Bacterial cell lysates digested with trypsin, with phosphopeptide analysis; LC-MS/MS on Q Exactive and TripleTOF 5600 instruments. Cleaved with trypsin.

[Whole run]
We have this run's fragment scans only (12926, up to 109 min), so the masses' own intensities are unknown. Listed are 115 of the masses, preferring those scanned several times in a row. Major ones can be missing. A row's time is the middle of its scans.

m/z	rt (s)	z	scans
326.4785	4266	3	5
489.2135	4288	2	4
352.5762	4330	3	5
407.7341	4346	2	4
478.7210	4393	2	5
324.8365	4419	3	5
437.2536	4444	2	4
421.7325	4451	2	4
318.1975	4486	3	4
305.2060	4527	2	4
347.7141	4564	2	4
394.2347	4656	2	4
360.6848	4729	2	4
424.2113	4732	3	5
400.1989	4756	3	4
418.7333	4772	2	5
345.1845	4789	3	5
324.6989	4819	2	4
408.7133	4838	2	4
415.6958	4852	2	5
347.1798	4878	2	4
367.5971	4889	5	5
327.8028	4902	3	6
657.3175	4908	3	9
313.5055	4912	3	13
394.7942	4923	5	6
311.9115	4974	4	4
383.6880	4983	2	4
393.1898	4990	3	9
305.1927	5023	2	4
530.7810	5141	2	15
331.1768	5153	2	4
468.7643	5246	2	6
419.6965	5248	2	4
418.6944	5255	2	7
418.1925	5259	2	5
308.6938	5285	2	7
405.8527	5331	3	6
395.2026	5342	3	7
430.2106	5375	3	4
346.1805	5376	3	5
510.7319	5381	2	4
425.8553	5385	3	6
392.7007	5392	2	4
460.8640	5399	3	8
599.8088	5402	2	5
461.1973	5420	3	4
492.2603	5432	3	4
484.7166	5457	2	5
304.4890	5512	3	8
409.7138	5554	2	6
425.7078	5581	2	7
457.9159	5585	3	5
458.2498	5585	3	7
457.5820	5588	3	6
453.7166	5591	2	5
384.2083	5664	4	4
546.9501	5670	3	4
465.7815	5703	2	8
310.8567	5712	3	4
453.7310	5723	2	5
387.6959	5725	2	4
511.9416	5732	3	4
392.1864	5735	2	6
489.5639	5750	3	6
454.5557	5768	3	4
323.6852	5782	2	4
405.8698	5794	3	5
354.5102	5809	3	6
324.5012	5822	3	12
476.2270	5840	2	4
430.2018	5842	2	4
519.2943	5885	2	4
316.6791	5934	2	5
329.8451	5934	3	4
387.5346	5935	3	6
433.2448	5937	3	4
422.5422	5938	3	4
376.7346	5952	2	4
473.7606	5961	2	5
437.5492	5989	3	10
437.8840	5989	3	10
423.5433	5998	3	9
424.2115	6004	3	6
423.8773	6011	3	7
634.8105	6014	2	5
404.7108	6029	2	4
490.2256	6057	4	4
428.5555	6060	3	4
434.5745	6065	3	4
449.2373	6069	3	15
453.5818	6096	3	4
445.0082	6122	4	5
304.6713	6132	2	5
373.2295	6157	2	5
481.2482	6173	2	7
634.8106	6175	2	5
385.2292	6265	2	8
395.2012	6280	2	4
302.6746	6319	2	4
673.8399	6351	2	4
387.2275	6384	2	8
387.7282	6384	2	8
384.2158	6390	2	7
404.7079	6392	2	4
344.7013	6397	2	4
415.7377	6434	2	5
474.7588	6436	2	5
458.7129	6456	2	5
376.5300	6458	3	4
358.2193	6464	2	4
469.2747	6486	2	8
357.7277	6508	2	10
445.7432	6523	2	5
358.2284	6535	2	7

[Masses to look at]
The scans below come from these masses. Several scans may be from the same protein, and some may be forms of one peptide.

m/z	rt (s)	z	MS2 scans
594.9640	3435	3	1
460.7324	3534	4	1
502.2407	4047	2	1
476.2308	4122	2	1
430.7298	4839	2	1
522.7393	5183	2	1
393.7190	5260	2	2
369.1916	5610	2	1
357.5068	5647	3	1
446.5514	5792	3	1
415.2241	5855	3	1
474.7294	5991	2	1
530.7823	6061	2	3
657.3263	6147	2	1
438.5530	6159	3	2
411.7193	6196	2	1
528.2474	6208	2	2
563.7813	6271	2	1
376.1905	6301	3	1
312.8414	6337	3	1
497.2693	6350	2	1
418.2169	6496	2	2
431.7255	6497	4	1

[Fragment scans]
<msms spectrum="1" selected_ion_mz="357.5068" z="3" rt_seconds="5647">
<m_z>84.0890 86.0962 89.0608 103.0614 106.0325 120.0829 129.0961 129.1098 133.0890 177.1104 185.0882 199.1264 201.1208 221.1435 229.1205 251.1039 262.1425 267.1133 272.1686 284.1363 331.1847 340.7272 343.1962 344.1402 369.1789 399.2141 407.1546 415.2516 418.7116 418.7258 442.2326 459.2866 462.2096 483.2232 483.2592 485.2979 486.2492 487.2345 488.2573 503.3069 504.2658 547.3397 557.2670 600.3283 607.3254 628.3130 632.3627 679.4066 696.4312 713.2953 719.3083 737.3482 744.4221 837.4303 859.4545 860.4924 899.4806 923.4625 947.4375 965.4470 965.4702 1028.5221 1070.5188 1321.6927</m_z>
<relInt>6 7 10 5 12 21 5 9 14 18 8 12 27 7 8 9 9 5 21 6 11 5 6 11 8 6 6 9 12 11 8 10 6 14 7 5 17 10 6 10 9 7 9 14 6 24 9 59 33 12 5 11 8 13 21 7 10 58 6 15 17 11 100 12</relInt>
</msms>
Candidates, best first: unidentified

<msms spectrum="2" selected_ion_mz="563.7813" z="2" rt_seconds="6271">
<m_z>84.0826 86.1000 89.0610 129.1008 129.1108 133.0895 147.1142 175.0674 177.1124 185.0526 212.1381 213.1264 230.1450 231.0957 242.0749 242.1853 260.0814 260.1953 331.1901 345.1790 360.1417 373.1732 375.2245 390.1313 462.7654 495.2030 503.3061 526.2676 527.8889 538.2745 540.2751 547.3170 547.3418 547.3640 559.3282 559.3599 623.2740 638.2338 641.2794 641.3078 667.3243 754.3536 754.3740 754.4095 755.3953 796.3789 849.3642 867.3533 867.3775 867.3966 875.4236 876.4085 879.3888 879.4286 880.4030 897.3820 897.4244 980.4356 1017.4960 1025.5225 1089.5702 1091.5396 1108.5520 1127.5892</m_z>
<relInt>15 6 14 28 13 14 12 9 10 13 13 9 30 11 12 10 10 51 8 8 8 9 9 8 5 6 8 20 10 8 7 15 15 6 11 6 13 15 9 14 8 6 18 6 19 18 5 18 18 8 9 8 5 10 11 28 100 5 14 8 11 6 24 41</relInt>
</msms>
Candidates, best first:
1. TKTEEYDLK | 0.99
Assignments: {"84.0826": "imm. K-NH3", "147.1142": "y1", "212.1381": "b2-H2O", "213.1264": "b2-NH3", "242.1853": "y2-H2O", "260.1953": "y2", "360.1417": "internal TEE", "375.2245": "y3", "667.3243": "y5", "796.3789": "y6", "849.3642": "b7-H2O", "867.3775": "b7", "879.4286": "y7-H2O", "880.4030": "y7-NH3", "897.4244": "y7", "1025.5225": "y8"}

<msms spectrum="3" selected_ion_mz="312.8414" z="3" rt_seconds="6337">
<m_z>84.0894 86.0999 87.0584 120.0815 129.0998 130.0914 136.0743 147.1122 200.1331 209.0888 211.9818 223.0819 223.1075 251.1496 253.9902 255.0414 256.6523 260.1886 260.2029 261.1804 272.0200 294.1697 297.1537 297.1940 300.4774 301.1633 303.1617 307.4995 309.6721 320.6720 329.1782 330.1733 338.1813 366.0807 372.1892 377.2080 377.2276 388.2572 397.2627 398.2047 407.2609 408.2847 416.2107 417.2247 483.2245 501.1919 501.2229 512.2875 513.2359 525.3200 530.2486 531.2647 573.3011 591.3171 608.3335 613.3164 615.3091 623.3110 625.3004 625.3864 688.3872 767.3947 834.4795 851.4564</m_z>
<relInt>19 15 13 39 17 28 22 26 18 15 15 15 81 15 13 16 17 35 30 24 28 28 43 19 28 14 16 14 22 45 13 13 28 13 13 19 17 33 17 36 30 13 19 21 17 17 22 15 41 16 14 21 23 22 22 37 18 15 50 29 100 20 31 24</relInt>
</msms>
Candidates, best first:
1. KAESNFLK | 0.80
Assignments: {"120.0815": "imm. F", "129.0998": "y1-H2O", "147.1122": "y1", "329.1782": "b3", "398.2047": "b4-H2O", "407.2609": "y3", "416.2107": "b4", "530.2486": "b5", "608.3335": "y5"}

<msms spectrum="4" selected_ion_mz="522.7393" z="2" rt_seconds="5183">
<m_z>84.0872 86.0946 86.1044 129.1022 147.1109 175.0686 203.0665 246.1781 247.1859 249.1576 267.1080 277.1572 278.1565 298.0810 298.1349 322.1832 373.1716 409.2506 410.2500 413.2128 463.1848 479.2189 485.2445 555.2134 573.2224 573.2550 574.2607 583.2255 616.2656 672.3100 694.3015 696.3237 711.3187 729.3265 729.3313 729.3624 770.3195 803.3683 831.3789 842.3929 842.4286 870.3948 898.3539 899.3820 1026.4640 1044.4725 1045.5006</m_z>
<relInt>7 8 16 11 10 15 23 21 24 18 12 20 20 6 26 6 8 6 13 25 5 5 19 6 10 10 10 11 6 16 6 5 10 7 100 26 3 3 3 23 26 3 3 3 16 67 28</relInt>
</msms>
Candidates, best first:
1. DSLGVC[Carbamidomethyl]HEK | 0.99
Assignments: {"86.0946": "imm. L/I", "129.1022": "y1-H2O", "147.1109": "y1", "175.0686": "a2", "203.0665": "b2", "298.1349": "b3-H2O", "373.1716": "b4", "413.2128": "y3", "573.2550": "y4", "672.3100": "y5", "711.3187": "y6-H2O", "729.3313": "y6", "842.4286": "y7", "1044.4725": "prec"}

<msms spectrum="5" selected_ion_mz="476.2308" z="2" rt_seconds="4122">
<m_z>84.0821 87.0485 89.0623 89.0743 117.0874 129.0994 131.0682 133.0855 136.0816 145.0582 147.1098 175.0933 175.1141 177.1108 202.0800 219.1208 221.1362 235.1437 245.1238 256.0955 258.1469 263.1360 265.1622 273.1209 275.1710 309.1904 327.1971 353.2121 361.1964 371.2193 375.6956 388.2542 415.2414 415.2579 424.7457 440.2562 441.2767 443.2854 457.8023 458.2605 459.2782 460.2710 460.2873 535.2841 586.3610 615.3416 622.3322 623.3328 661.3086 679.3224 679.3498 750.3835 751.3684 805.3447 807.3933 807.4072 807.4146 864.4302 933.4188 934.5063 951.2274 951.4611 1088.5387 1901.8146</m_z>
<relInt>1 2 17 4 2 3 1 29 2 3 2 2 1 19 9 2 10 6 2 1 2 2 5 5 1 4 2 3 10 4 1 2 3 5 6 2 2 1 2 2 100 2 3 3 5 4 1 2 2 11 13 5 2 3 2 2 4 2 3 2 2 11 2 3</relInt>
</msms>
Candidates, best first:
1. SGGAGSM[Oxidation]LQK | 0.90
Assignments: {"84.0821": "imm. K-NH3", "145.0582": "b2", "202.0800": "b3", "245.1238": "a4", "258.1469": "y2-NH3", "273.1209": "b4", "275.1710": "y2", "375.6956": "y7^2+", "388.2542": "y3", "535.2841": "y4", "622.3322": "y5", "679.3498": "y6", "750.3835": "y7", "805.3447": "b9", "807.4072": "y8", "864.4302": "y9", "951.4611": "prec"}

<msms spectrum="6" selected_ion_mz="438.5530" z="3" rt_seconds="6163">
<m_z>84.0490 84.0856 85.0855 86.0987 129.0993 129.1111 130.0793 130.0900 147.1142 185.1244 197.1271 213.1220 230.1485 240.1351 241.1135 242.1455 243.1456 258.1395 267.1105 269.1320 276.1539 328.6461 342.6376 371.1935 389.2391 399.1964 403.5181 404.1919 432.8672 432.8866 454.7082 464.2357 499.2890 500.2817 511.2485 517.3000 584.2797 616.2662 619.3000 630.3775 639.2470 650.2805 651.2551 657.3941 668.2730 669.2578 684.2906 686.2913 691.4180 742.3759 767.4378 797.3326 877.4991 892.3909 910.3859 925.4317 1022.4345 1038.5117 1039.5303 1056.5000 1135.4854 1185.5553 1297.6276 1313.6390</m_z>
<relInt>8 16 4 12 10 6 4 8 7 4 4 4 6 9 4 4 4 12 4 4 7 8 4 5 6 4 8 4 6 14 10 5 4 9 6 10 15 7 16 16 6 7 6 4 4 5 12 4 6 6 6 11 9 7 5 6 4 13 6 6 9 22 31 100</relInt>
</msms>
Candidates, best first:
1. KEEC[Carbamidomethyl]HLQLEK | 0.99
Assignments: {"86.0987": "imm. L/I", "147.1142": "y1", "230.1485": "a2", "240.1351": "b2-H2O", "241.1135": "b2-NH3", "276.1539": "y2", "342.6376": "b5^2+", "371.1935": "internal QLE", "389.2391": "y3", "432.8866": "prec-NH3^3+", "454.7082": "b7-NH3^2+", "464.2357": "y7^2+", "499.2890": "y4-H2O", "511.2485": "b8-NH3^2+", "517.3000": "y4", "584.2797": "b9^2+", "630.3775": "y5", "684.2906": "b5", "767.4378": "y6", "925.4317": "b7", "1038.5117": "b8", "1056.5000": "y8", "1185.5553": "y9"}

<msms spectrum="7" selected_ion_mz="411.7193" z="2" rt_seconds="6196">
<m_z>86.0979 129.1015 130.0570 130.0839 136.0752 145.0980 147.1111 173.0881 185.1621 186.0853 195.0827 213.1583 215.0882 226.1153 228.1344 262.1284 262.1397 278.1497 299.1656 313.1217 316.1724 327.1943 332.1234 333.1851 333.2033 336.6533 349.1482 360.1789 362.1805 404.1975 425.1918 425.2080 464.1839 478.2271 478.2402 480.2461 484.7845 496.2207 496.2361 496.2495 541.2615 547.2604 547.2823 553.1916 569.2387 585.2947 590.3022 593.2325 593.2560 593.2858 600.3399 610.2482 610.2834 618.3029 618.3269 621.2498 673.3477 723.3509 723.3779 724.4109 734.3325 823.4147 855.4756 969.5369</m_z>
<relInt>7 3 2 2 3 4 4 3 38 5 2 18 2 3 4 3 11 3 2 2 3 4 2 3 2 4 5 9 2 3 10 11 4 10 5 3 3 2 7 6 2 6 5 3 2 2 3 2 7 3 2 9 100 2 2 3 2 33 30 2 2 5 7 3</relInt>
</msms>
Candidates, best first:
1. VLNAYDK | 0.99
Assignments: {"86.0979": "imm. L/I", "129.1015": "y1-H2O", "130.0839": "y1-NH3", "136.0752": "imm. Y", "147.1111": "y1", "185.1621": "a2", "186.0853": "internal NA", "213.1583": "b2", "228.1344": "internal LN", "262.1397": "y2", "349.1482": "internal NAY", "362.1805": "y6^2+", "425.2080": "y3", "478.2271": "y4-H2O", "496.2361": "y4", "593.2560": "y5-NH3", "610.2834": "y5", "723.3779": "y6"}

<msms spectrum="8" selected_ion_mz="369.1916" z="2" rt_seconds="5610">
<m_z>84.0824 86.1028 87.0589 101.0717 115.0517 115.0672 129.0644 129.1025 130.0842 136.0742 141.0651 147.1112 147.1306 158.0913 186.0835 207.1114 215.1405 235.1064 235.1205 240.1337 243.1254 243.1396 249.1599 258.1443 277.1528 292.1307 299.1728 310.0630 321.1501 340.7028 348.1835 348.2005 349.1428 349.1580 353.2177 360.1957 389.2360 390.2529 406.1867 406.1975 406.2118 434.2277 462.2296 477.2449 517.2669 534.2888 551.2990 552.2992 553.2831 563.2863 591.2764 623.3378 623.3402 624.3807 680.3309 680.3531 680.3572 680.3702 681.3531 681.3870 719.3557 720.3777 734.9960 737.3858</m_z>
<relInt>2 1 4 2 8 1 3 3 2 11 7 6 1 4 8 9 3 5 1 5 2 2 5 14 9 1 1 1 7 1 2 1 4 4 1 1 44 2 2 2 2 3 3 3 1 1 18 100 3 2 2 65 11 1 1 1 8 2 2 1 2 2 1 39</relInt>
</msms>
Candidates, best first:
1. GGAYLEK | 0.99
Assignments: {"101.0717": "internal GA-CO", "115.0517": "b2", "129.0644": "internal GA", "129.1025": "y1-H2O", "130.0842": "y1-NH3", "136.0742": "imm. Y", "147.1112": "y1", "158.0913": "a3", "186.0835": "b3", "207.1114": "internal AY-CO", "235.1064": "internal AY", "249.1599": "internal YL-CO", "258.1443": "y2-H2O", "277.1528": "internal YL", "349.1428": "b4", "360.1957": "prec-H2O^2+", "389.2360": "y3", "406.1975": "internal YLE", "462.2296": "b5", "534.2888": "y4-H2O", "552.2992": "y4", "591.2764": "b6", "623.3402": "y5", "680.3572": "y6"}

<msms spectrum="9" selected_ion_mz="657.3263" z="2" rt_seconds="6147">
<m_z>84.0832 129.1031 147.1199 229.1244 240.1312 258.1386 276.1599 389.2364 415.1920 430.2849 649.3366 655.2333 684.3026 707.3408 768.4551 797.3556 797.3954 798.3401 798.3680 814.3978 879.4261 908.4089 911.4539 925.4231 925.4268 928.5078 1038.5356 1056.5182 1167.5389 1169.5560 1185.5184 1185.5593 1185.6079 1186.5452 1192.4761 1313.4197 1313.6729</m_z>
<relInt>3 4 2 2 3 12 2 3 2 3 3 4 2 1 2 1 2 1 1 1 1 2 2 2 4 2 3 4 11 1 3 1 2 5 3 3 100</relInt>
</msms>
Same neutral mass as scan 6, in a different charge state and at about the same time. Shared peaks include scan 6's b7, y2, y3, y8 and y9.
Candidates, best first:
1. KEEC[Carbamidomethyl]HLQLEK | 0.90
Assignments: {"129.1031": "y1-H2O", "240.1312": "b2-H2O", "276.1599": "y2", "389.2364": "y3", "797.3556": "b6", "908.4089": "b7-NH3", "925.4231": "b7", "1056.5182": "y8", "1167.5389": "b9", "1185.5593": "y9"}

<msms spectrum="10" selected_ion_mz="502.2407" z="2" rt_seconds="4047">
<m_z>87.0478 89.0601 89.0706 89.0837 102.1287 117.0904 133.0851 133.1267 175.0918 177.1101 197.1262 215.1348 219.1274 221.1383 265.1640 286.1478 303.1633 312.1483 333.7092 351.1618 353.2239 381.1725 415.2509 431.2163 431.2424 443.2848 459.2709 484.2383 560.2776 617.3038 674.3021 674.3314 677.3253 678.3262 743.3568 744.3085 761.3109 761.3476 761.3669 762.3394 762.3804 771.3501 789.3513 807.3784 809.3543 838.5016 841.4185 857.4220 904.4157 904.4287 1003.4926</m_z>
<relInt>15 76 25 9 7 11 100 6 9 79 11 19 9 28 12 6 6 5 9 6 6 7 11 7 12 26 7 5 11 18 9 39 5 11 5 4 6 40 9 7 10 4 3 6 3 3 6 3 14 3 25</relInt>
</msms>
Candidates, best first:
1. ELSGGEQQR | 0.90
Assignments: {"215.1348": "a2", "286.1478": "y2-NH3", "431.2424": "y3", "560.2776": "y4", "617.3038": "y5", "674.3314": "y6", "743.3568": "y7-H2O", "761.3476": "y7", "857.4220": "y8-NH3", "1003.4926": "prec"}

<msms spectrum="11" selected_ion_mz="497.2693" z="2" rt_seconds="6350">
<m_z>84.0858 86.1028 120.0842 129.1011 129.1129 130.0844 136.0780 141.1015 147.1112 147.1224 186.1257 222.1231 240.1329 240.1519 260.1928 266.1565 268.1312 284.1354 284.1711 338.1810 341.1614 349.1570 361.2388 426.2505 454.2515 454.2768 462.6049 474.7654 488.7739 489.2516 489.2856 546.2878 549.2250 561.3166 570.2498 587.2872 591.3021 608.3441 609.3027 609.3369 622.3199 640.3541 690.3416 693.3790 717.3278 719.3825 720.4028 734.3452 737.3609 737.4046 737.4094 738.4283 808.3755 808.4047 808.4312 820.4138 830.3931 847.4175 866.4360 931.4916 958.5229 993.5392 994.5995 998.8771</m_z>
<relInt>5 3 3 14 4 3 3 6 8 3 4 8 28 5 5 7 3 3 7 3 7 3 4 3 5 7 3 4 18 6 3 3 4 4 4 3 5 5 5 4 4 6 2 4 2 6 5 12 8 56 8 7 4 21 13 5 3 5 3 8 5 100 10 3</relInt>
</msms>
Candidates, best first:
1. [Carbamidomethyl]-KAESNFLK | 0.55
2. K[Carbamidomethyl]AESNFLK | 0.35
Assignments for the leading candidate: {"129.1011": "y1-H2O", "130.0844": "y1-NH3", "147.1112": "y1", "186.1257": "b1", "240.1329": "b2-NH3", "260.1928": "y2", "570.2498": "b5-NH3", "587.2872": "b5", "591.3021": "y5-NH3", "608.3441": "y5", "717.3278": "b6-NH3", "719.3825": "y6-H2O", "734.3452": "b6", "808.4312": "y7", "830.3931": "b7-NH3", "847.4175": "b7", "993.5392": "prec"}

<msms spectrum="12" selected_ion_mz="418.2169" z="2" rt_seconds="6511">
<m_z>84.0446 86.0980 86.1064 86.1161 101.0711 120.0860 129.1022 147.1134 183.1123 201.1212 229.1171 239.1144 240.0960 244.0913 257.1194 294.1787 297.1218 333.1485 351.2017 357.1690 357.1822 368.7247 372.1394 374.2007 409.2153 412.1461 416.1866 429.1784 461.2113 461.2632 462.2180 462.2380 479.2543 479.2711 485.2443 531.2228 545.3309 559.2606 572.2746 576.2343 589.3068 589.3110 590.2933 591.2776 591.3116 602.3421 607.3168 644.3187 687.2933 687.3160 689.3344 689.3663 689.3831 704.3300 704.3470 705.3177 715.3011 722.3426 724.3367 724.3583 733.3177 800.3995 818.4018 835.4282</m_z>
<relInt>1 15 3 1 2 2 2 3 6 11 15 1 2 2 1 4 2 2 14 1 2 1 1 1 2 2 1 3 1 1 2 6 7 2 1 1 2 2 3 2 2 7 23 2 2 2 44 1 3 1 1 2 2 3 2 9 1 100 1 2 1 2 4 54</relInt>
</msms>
Candidates, best first:
1. LDQQGFK | 0.99
Assignments: {"84.0446": "imm. Q-NH3", "86.0980": "imm. L/I", "101.0711": "imm. Q", "129.1022": "y1-H2O", "147.1134": "y1", "201.1212": "a2", "229.1171": "b2", "244.0913": "internal DQ", "294.1787": "y2", "351.2017": "y3", "357.1822": "b3", "409.2153": "prec-H2O^2+", "461.2113": "internal QQGF", "462.2380": "y4-NH3", "479.2543": "y4", "485.2443": "b4", "590.2933": "y5-NH3", "607.3168": "y5", "689.3344": "b6", "704.3300": "y6-H2O", "705.3177": "y6-NH3", "722.3426": "y6", "835.4282": "prec"}

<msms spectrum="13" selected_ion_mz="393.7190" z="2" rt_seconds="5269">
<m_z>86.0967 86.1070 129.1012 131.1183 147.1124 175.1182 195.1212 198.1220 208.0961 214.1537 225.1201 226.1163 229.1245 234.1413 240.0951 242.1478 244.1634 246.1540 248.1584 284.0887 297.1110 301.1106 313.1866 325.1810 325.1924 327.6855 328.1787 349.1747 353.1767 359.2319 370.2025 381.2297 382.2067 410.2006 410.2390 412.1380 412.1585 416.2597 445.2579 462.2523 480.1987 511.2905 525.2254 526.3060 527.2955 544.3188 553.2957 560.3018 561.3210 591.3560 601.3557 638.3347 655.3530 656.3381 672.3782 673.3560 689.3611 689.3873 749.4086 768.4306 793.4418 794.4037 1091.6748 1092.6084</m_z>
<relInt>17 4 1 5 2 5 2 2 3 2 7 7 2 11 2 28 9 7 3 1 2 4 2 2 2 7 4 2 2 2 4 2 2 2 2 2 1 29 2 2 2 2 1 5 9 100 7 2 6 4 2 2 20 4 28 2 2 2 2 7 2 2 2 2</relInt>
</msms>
Candidates, best first:
1. PQVLDSK | 0.80
Assignments: {"86.0967": "imm. L/I", "129.1012": "y1-H2O", "147.1124": "y1", "198.1220": "a2", "226.1163": "b2", "234.1413": "y2", "325.1924": "b3", "349.1747": "y3", "462.2523": "y4", "553.2957": "b5", "561.3210": "y5", "689.3873": "y6"}

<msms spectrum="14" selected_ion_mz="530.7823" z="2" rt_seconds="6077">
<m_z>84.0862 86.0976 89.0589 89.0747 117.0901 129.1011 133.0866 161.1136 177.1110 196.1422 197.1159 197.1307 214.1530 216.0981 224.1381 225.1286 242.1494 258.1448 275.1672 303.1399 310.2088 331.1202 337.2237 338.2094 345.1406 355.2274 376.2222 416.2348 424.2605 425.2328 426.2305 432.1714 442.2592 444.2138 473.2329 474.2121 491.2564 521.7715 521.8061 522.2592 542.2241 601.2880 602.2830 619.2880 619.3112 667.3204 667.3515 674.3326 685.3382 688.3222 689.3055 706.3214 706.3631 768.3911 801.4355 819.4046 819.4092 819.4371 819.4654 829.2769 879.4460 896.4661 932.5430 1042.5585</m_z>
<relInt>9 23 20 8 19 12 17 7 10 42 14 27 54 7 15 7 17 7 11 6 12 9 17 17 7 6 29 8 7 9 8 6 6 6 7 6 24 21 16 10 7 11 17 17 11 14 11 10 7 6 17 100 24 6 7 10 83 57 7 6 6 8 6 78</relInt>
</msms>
Candidates, best first:
1. QILSQDTQK | 0.95
Assignments: {"86.0976": "imm. L/I", "129.1011": "y1-H2O", "214.1530": "a2", "224.1381": "b2-H2O", "242.1494": "b2", "258.1448": "y2-NH3", "275.1672": "y2", "331.1202": "internal SQD", "337.2237": "b3-H2O", "338.2094": "b3-NH3", "355.2274": "b3", "376.2222": "y3", "424.2605": "b4-H2O", "425.2328": "b4-NH3", "442.2592": "b4", "473.2329": "y4-H2O", "474.2121": "y4-NH3", "521.7715": "prec-H2O^2+", "522.2592": "prec-NH3^2+", "601.2880": "y5-H2O", "602.2830": "y5-NH3", "619.3112": "y5", "667.3204": "b6-H2O", "685.3382": "b6", "688.3222": "y6-H2O", "689.3055": "y6-NH3", "706.3214": "y6", "768.3911": "b7-H2O", "819.4092": "y7"}

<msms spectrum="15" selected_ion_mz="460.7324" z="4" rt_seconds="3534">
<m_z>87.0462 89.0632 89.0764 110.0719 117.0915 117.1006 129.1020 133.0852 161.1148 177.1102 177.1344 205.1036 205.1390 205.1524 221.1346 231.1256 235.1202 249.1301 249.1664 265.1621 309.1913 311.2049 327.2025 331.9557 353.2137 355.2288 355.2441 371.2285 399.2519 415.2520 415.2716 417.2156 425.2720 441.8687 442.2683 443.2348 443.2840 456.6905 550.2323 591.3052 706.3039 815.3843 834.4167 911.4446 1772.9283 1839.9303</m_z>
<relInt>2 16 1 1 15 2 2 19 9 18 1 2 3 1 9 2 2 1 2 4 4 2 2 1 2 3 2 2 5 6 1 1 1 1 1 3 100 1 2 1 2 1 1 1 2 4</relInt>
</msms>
Candidates, best first:
1. [Carbamidomethyl]-VYRDDKHPHTAQTSK | 0.25
2. KVTSDQAYAWVSDGKGK | 0.10
3. VYRD[Carbamidomethyl]DKHPHTAQTSK | 0.05
4. VYRDD[Carbamidomethyl]KHPHTAQTSK | 0.05
Assignments for the leading candidate: {"110.0719": "imm. H", "129.1020": "a1", "417.2156": "y11^3+", "706.3039": "b5", "834.4167": "b6"}

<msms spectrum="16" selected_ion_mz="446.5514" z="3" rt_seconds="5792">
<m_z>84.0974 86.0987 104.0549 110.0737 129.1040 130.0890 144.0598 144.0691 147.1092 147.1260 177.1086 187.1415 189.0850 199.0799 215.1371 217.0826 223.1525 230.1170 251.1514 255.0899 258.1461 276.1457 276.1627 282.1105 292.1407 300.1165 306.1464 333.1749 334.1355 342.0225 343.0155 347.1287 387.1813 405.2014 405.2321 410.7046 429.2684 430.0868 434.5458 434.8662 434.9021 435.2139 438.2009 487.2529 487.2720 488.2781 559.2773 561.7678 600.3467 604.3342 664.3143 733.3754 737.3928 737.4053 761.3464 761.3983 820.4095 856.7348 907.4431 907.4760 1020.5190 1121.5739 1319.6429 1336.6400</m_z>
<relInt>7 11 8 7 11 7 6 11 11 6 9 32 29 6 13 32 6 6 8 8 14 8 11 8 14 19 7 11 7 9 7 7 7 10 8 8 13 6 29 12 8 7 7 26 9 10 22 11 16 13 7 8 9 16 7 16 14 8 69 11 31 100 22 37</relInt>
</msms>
Candidates, best first:
1. DTTLSSEAKEEK | 0.99
Assignments: {"86.0987": "imm. L/I", "129.1040": "y1-H2O", "189.0850": "a2", "217.0826": "b2", "258.1461": "y2-H2O", "300.1165": "b3-H2O", "405.2014": "y3", "410.7046": "y7^2+", "604.3342": "y5", "733.3754": "y6", "820.4095": "y7", "907.4431": "y8", "1020.5190": "y9", "1121.5739": "y10"}

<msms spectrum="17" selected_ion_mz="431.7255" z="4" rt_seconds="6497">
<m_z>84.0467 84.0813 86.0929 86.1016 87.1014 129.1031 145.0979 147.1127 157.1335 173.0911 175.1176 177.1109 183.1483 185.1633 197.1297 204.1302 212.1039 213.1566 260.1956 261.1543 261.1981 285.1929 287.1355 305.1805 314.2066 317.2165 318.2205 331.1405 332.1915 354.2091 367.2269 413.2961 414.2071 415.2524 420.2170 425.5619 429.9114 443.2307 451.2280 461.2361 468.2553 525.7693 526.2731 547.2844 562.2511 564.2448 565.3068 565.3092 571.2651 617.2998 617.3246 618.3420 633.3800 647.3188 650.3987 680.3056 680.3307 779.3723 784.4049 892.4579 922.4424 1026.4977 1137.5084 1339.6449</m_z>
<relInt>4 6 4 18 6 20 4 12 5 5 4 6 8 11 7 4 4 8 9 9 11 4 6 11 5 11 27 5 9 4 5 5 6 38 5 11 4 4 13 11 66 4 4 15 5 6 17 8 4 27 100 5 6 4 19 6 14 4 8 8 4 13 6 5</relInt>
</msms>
Candidates, best first:
1. IVTANAQNQHNLDTGK | 0.80
Assignments: {"84.0813": "imm. K-NH3", "129.1031": "y1-H2O", "147.1127": "y1", "185.1633": "a2", "204.1302": "y2", "213.1566": "b2", "305.1805": "y3", "314.2066": "b3", "367.2269": "b4-H2O", "420.2170": "y4", "784.4049": "y7", "1026.4977": "y9", "1137.5084": "y10-NH3", "1339.6449": "y12"}

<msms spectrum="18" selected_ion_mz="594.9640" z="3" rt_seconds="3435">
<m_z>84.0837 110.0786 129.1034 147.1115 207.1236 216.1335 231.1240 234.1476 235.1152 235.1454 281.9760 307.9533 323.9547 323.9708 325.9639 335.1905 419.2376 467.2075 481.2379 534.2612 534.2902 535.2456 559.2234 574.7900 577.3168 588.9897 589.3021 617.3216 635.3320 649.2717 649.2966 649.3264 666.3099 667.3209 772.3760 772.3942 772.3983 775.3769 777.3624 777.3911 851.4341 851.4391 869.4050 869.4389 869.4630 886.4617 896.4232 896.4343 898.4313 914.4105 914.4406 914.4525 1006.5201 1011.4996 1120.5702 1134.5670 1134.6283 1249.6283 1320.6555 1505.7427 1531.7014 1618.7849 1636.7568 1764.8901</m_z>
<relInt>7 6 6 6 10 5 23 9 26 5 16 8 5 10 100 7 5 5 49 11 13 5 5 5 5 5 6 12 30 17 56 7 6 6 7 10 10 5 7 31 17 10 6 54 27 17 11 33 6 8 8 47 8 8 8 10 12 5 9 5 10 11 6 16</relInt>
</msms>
Candidates, best first:
1. VYRDDKHPHTAQTSK | 0.99
Assignments: {"129.1034": "y1-H2O", "147.1115": "y1", "216.1335": "y2-H2O", "234.1476": "y2", "235.1454": "a2", "335.1905": "y3", "419.2376": "b3", "534.2612": "b4", "534.2902": "y5", "574.7900": "b9^2+", "589.3021": "prec-NH3^3+", "617.3216": "y6-H2O", "635.3320": "y6", "649.2966": "b5", "772.3942": "y7", "775.3769": "b13^2+", "777.3911": "b6", "851.4391": "y8-H2O", "869.4389": "y8", "896.4343": "b7-H2O", "914.4525": "b7", "1006.5201": "y9", "1011.4996": "b8", "1249.6283": "b10", "1320.6555": "b11", "1618.7849": "b14-H2O", "1636.7568": "b14"}

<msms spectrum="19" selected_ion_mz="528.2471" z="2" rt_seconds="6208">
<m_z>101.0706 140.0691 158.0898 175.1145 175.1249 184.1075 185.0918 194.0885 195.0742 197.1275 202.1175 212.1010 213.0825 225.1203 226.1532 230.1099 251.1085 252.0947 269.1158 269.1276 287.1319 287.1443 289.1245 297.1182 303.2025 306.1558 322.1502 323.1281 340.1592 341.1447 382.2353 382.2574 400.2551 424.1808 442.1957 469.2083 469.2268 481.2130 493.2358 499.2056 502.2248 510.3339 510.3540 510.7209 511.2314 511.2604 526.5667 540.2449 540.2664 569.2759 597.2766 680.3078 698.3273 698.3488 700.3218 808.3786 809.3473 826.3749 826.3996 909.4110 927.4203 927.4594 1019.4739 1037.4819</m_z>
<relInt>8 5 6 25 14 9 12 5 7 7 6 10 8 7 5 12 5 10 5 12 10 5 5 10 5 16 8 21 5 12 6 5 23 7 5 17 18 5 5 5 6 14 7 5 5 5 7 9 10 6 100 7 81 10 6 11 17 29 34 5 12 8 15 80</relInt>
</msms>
Candidates, best first:
1. QTQTGAYMR | 0.99
Assignments: {"101.0706": "a1", "158.0898": "y1-NH3", "202.1175": "a2", "212.1010": "b2-H2O", "213.0825": "b2-NH3", "230.1099": "b2", "287.1319": "internal QTG", "306.1558": "y2", "340.1592": "b3-H2O", "341.1447": "b3-NH3", "442.1957": "b4-NH3", "469.2268": "y3", "499.2056": "b5-NH3", "540.2664": "y4", "569.2759": "b6-H2O", "597.2766": "y5", "680.3078": "y6-H2O", "698.3273": "y6", "808.3786": "y7-H2O", "809.3473": "y7-NH3", "826.3996": "y7", "909.4110": "y8-H2O", "927.4203": "y8"}

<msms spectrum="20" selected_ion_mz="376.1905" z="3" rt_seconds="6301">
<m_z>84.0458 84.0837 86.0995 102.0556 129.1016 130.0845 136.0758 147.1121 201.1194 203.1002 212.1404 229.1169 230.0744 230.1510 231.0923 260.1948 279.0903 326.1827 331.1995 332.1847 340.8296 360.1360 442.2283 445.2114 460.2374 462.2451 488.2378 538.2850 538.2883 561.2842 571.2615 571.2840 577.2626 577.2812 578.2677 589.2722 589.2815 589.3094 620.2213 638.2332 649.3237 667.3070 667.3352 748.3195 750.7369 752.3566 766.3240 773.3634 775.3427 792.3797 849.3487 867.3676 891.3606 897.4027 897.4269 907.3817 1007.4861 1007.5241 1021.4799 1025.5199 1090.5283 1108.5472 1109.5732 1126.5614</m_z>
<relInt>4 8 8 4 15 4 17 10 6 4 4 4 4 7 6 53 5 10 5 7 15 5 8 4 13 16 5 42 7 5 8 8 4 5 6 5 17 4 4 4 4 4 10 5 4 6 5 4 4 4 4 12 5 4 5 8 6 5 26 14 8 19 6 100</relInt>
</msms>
The same neutral mass as scan 2, at another charge. Recurring here: that scan's b7, y1, y2, y5, y7 and y8.
Candidates, best first:
1. TKTEEYDLK | 0.99
Assignments: {"84.0458": "imm. E-H2O", "102.0556": "imm. E", "129.1016": "y1-H2O", "130.0845": "y1-NH3", "136.0758": "imm. Y", "147.1121": "y1", "212.1404": "b2-H2O", "230.1510": "b2", "260.1948": "y2", "331.1995": "b3", "442.2283": "b4-H2O", "460.2374": "b4", "488.2378": "internal KTEE", "538.2883": "y4", "571.2615": "b5-H2O", "589.2815": "b5", "649.3237": "y5-H2O", "667.3352": "y5", "752.3566": "b6", "849.3487": "b7-H2O", "867.3676": "b7", "897.4269": "y7", "1007.4861": "y8-H2O", "1025.5199": "y8", "1126.5614": "prec"}

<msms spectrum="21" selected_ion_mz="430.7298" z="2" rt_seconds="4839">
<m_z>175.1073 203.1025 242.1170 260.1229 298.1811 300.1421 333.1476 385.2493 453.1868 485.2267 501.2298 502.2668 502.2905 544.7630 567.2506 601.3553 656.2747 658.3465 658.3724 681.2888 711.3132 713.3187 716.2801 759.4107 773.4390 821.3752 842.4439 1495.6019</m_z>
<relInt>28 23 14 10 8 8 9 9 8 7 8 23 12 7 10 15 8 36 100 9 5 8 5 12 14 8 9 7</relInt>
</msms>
Candidates, best first:
1. TTGVNVNR | 0.98
Assignments: {"175.1073": "a2", "203.1025": "b2", "242.1170": "b3-H2O", "260.1229": "b3", "502.2668": "y4", "658.3724": "y6", "759.4107": "y7"}

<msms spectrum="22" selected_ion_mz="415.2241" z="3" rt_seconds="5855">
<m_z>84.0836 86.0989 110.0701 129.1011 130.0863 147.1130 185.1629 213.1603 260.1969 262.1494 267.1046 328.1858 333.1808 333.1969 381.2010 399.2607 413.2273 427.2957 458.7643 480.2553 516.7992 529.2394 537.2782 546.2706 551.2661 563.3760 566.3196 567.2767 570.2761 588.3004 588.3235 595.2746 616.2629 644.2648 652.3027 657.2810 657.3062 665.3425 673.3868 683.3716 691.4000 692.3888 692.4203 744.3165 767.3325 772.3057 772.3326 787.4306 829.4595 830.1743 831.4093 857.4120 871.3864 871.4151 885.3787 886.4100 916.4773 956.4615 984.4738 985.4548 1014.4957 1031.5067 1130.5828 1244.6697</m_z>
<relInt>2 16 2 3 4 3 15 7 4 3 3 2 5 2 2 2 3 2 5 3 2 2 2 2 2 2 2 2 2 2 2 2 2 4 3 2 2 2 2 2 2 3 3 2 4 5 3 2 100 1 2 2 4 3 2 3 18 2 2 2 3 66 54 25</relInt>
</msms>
Candidates, best first:
1. IVDERNEQIK | 0.99
Assignments: {"86.0989": "imm. L/I", "129.1011": "y1-H2O", "130.0863": "y1-NH3", "147.1130": "y1", "185.1629": "a2", "213.1603": "b2", "260.1969": "y2", "328.1858": "b3", "529.2394": "internal ERNE", "787.4306": "y6", "916.4773": "y7", "984.4738": "b8", "1014.4957": "y8-NH3", "1031.5067": "y8", "1130.5828": "y9"}
Probable second peptide in the scan: IHNTEDGFASR, charge 3, m/z 416.20; its peaks: y2 262.1494, y4 480.2553, y5 537.2782, y6 652.3027, b7 767.3325

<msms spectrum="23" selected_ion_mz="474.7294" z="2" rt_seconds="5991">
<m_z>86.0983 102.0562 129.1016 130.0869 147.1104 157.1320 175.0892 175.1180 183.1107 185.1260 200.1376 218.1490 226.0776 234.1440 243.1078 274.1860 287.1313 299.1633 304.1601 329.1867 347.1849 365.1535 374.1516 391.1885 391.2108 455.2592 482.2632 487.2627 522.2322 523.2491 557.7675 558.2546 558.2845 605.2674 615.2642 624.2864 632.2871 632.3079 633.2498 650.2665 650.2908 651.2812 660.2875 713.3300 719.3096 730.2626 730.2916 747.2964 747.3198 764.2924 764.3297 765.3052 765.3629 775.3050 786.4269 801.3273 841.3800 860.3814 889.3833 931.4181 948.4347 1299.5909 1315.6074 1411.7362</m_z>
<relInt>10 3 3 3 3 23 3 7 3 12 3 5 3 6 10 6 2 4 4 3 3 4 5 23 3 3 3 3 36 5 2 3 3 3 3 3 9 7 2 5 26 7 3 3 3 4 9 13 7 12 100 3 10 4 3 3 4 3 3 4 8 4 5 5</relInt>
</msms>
Candidates, best first:
1. ALNQMSER | 0.99
Assignments: {"86.0983": "imm. L/I", "157.1320": "a2", "175.1180": "y1", "185.1260": "b2", "243.1078": "internal NQ", "287.1313": "y2-NH3", "304.1601": "y2", "374.1516": "y6-NH3^2+", "391.1885": "y3", "522.2322": "y4", "632.2871": "y5-H2O", "650.2908": "y5", "747.2964": "y6-NH3", "764.3297": "y6", "860.3814": "y7-NH3"}

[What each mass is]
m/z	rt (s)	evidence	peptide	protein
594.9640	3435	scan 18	VYRDDKHPHTAQTSK	rplM
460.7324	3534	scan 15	[Carbamidomethyl]-VYRDDKHPHTAQTSK (only a guess)	rplM, if the peptide is right
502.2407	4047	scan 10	ELSGGEQQR	ABC transporter ATP-binding protein (A0A1A9HEN1)
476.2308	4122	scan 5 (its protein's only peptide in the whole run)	SGGAGSM[Oxidation]LQK	hopG (rests on one peptide)
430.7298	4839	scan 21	TTGVNVNR	ABC transporter substrate-binding protein (A0A7K1NYG6)
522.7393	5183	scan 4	DSLGVC[Carbamidomethyl]HEK	Outer membrane protein (A0AAC8MZ80)
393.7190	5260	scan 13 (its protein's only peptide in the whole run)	PQVLDSK (uncertain)	a variant or close relative of tsf, if the peptide is right (rests on one peptide)
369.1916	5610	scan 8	GGAYLEK	feoB
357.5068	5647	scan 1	not assigned	-
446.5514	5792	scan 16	DTTLSSEAKEEK	feoB
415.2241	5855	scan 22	IVDERNEQIK	Uncharacterized protein (A0AB36S1G9)
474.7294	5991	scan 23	ALNQMSER	RNA polymerase sigma factor FliA (A0AAE7ANX7)
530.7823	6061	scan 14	QILSQDTQK	Periplasmic protein (A0A377RS31)
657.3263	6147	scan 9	KEEC[Carbamidomethyl]HLQLEK	ABC transporter ATP-binding protein (A0A1A9HEN1)
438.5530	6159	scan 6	KEEC[Carbamidomethyl]HLQLEK	ABC transporter ATP-binding protein (A0A1A9HEN1)
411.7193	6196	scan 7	VLNAYDK	RNA polymerase sigma factor FliA (A0AAE7ANX7)
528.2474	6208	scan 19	QTQTGAYMR	Tellurite resistance TerB family protein (A0AAX0RIP0)
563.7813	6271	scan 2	TKTEEYDLK	Tellurite resistance TerB family protein (A0AAX0RIP0)
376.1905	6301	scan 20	TKTEEYDLK	Tellurite resistance TerB family protein (A0AAX0RIP0)
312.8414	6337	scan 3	KAESNFLK (uncertain)	Uncharacterized protein (A0AB36S1G9), if the peptide is right
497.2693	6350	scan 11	[Carbamidomethyl]-KAESNFLK (site uncertain)	Uncharacterized protein (A0AB36S1G9)
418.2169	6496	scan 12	LDQQGFK	Carboxynorspermidine/carboxyspermidine decarboxylase (A0A1Q9JAM9)
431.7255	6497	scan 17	IVTANAQNQHNLDTGK (uncertain)	Outer membrane protein (A0AAC8MZ80), if the peptide is right

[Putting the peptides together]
- Scans 2, 19 and 20: 2 peptides of Tellurite resistance TerB family protein (BB432_02795, A0AAX0RIP0). These scans cover residues 32-40 and 57-65 of its 255 residues.
- Scans 6, 9 and 10: 2 peptides of ABC transporter ATP-binding protein (AA977_03485, A0A1A9HEN1). These scans cover residues 114-123 and 140-148 of its 223 residues.
- Scans 7 and 23: 2 peptides of RNA polymerase sigma factor FliA (HK440_02960, A0AAE7ANX7). These scans cover residues 29-35 and 202-209 of its 258 residues.
- Scans 8 and 16: 2 peptides of Ferrous iron transport protein B (feoB, A0A7K1P232). These scans cover residues 490-501 and 522-528 of its 642 residues.
- Scans 11 and 22: 2 peptides of Uncharacterized protein (BB468_07760, A0AB36S1G9). These scans cover residues 105-114 and 133-140 of its 216 residues. Scan 3 may belong here too.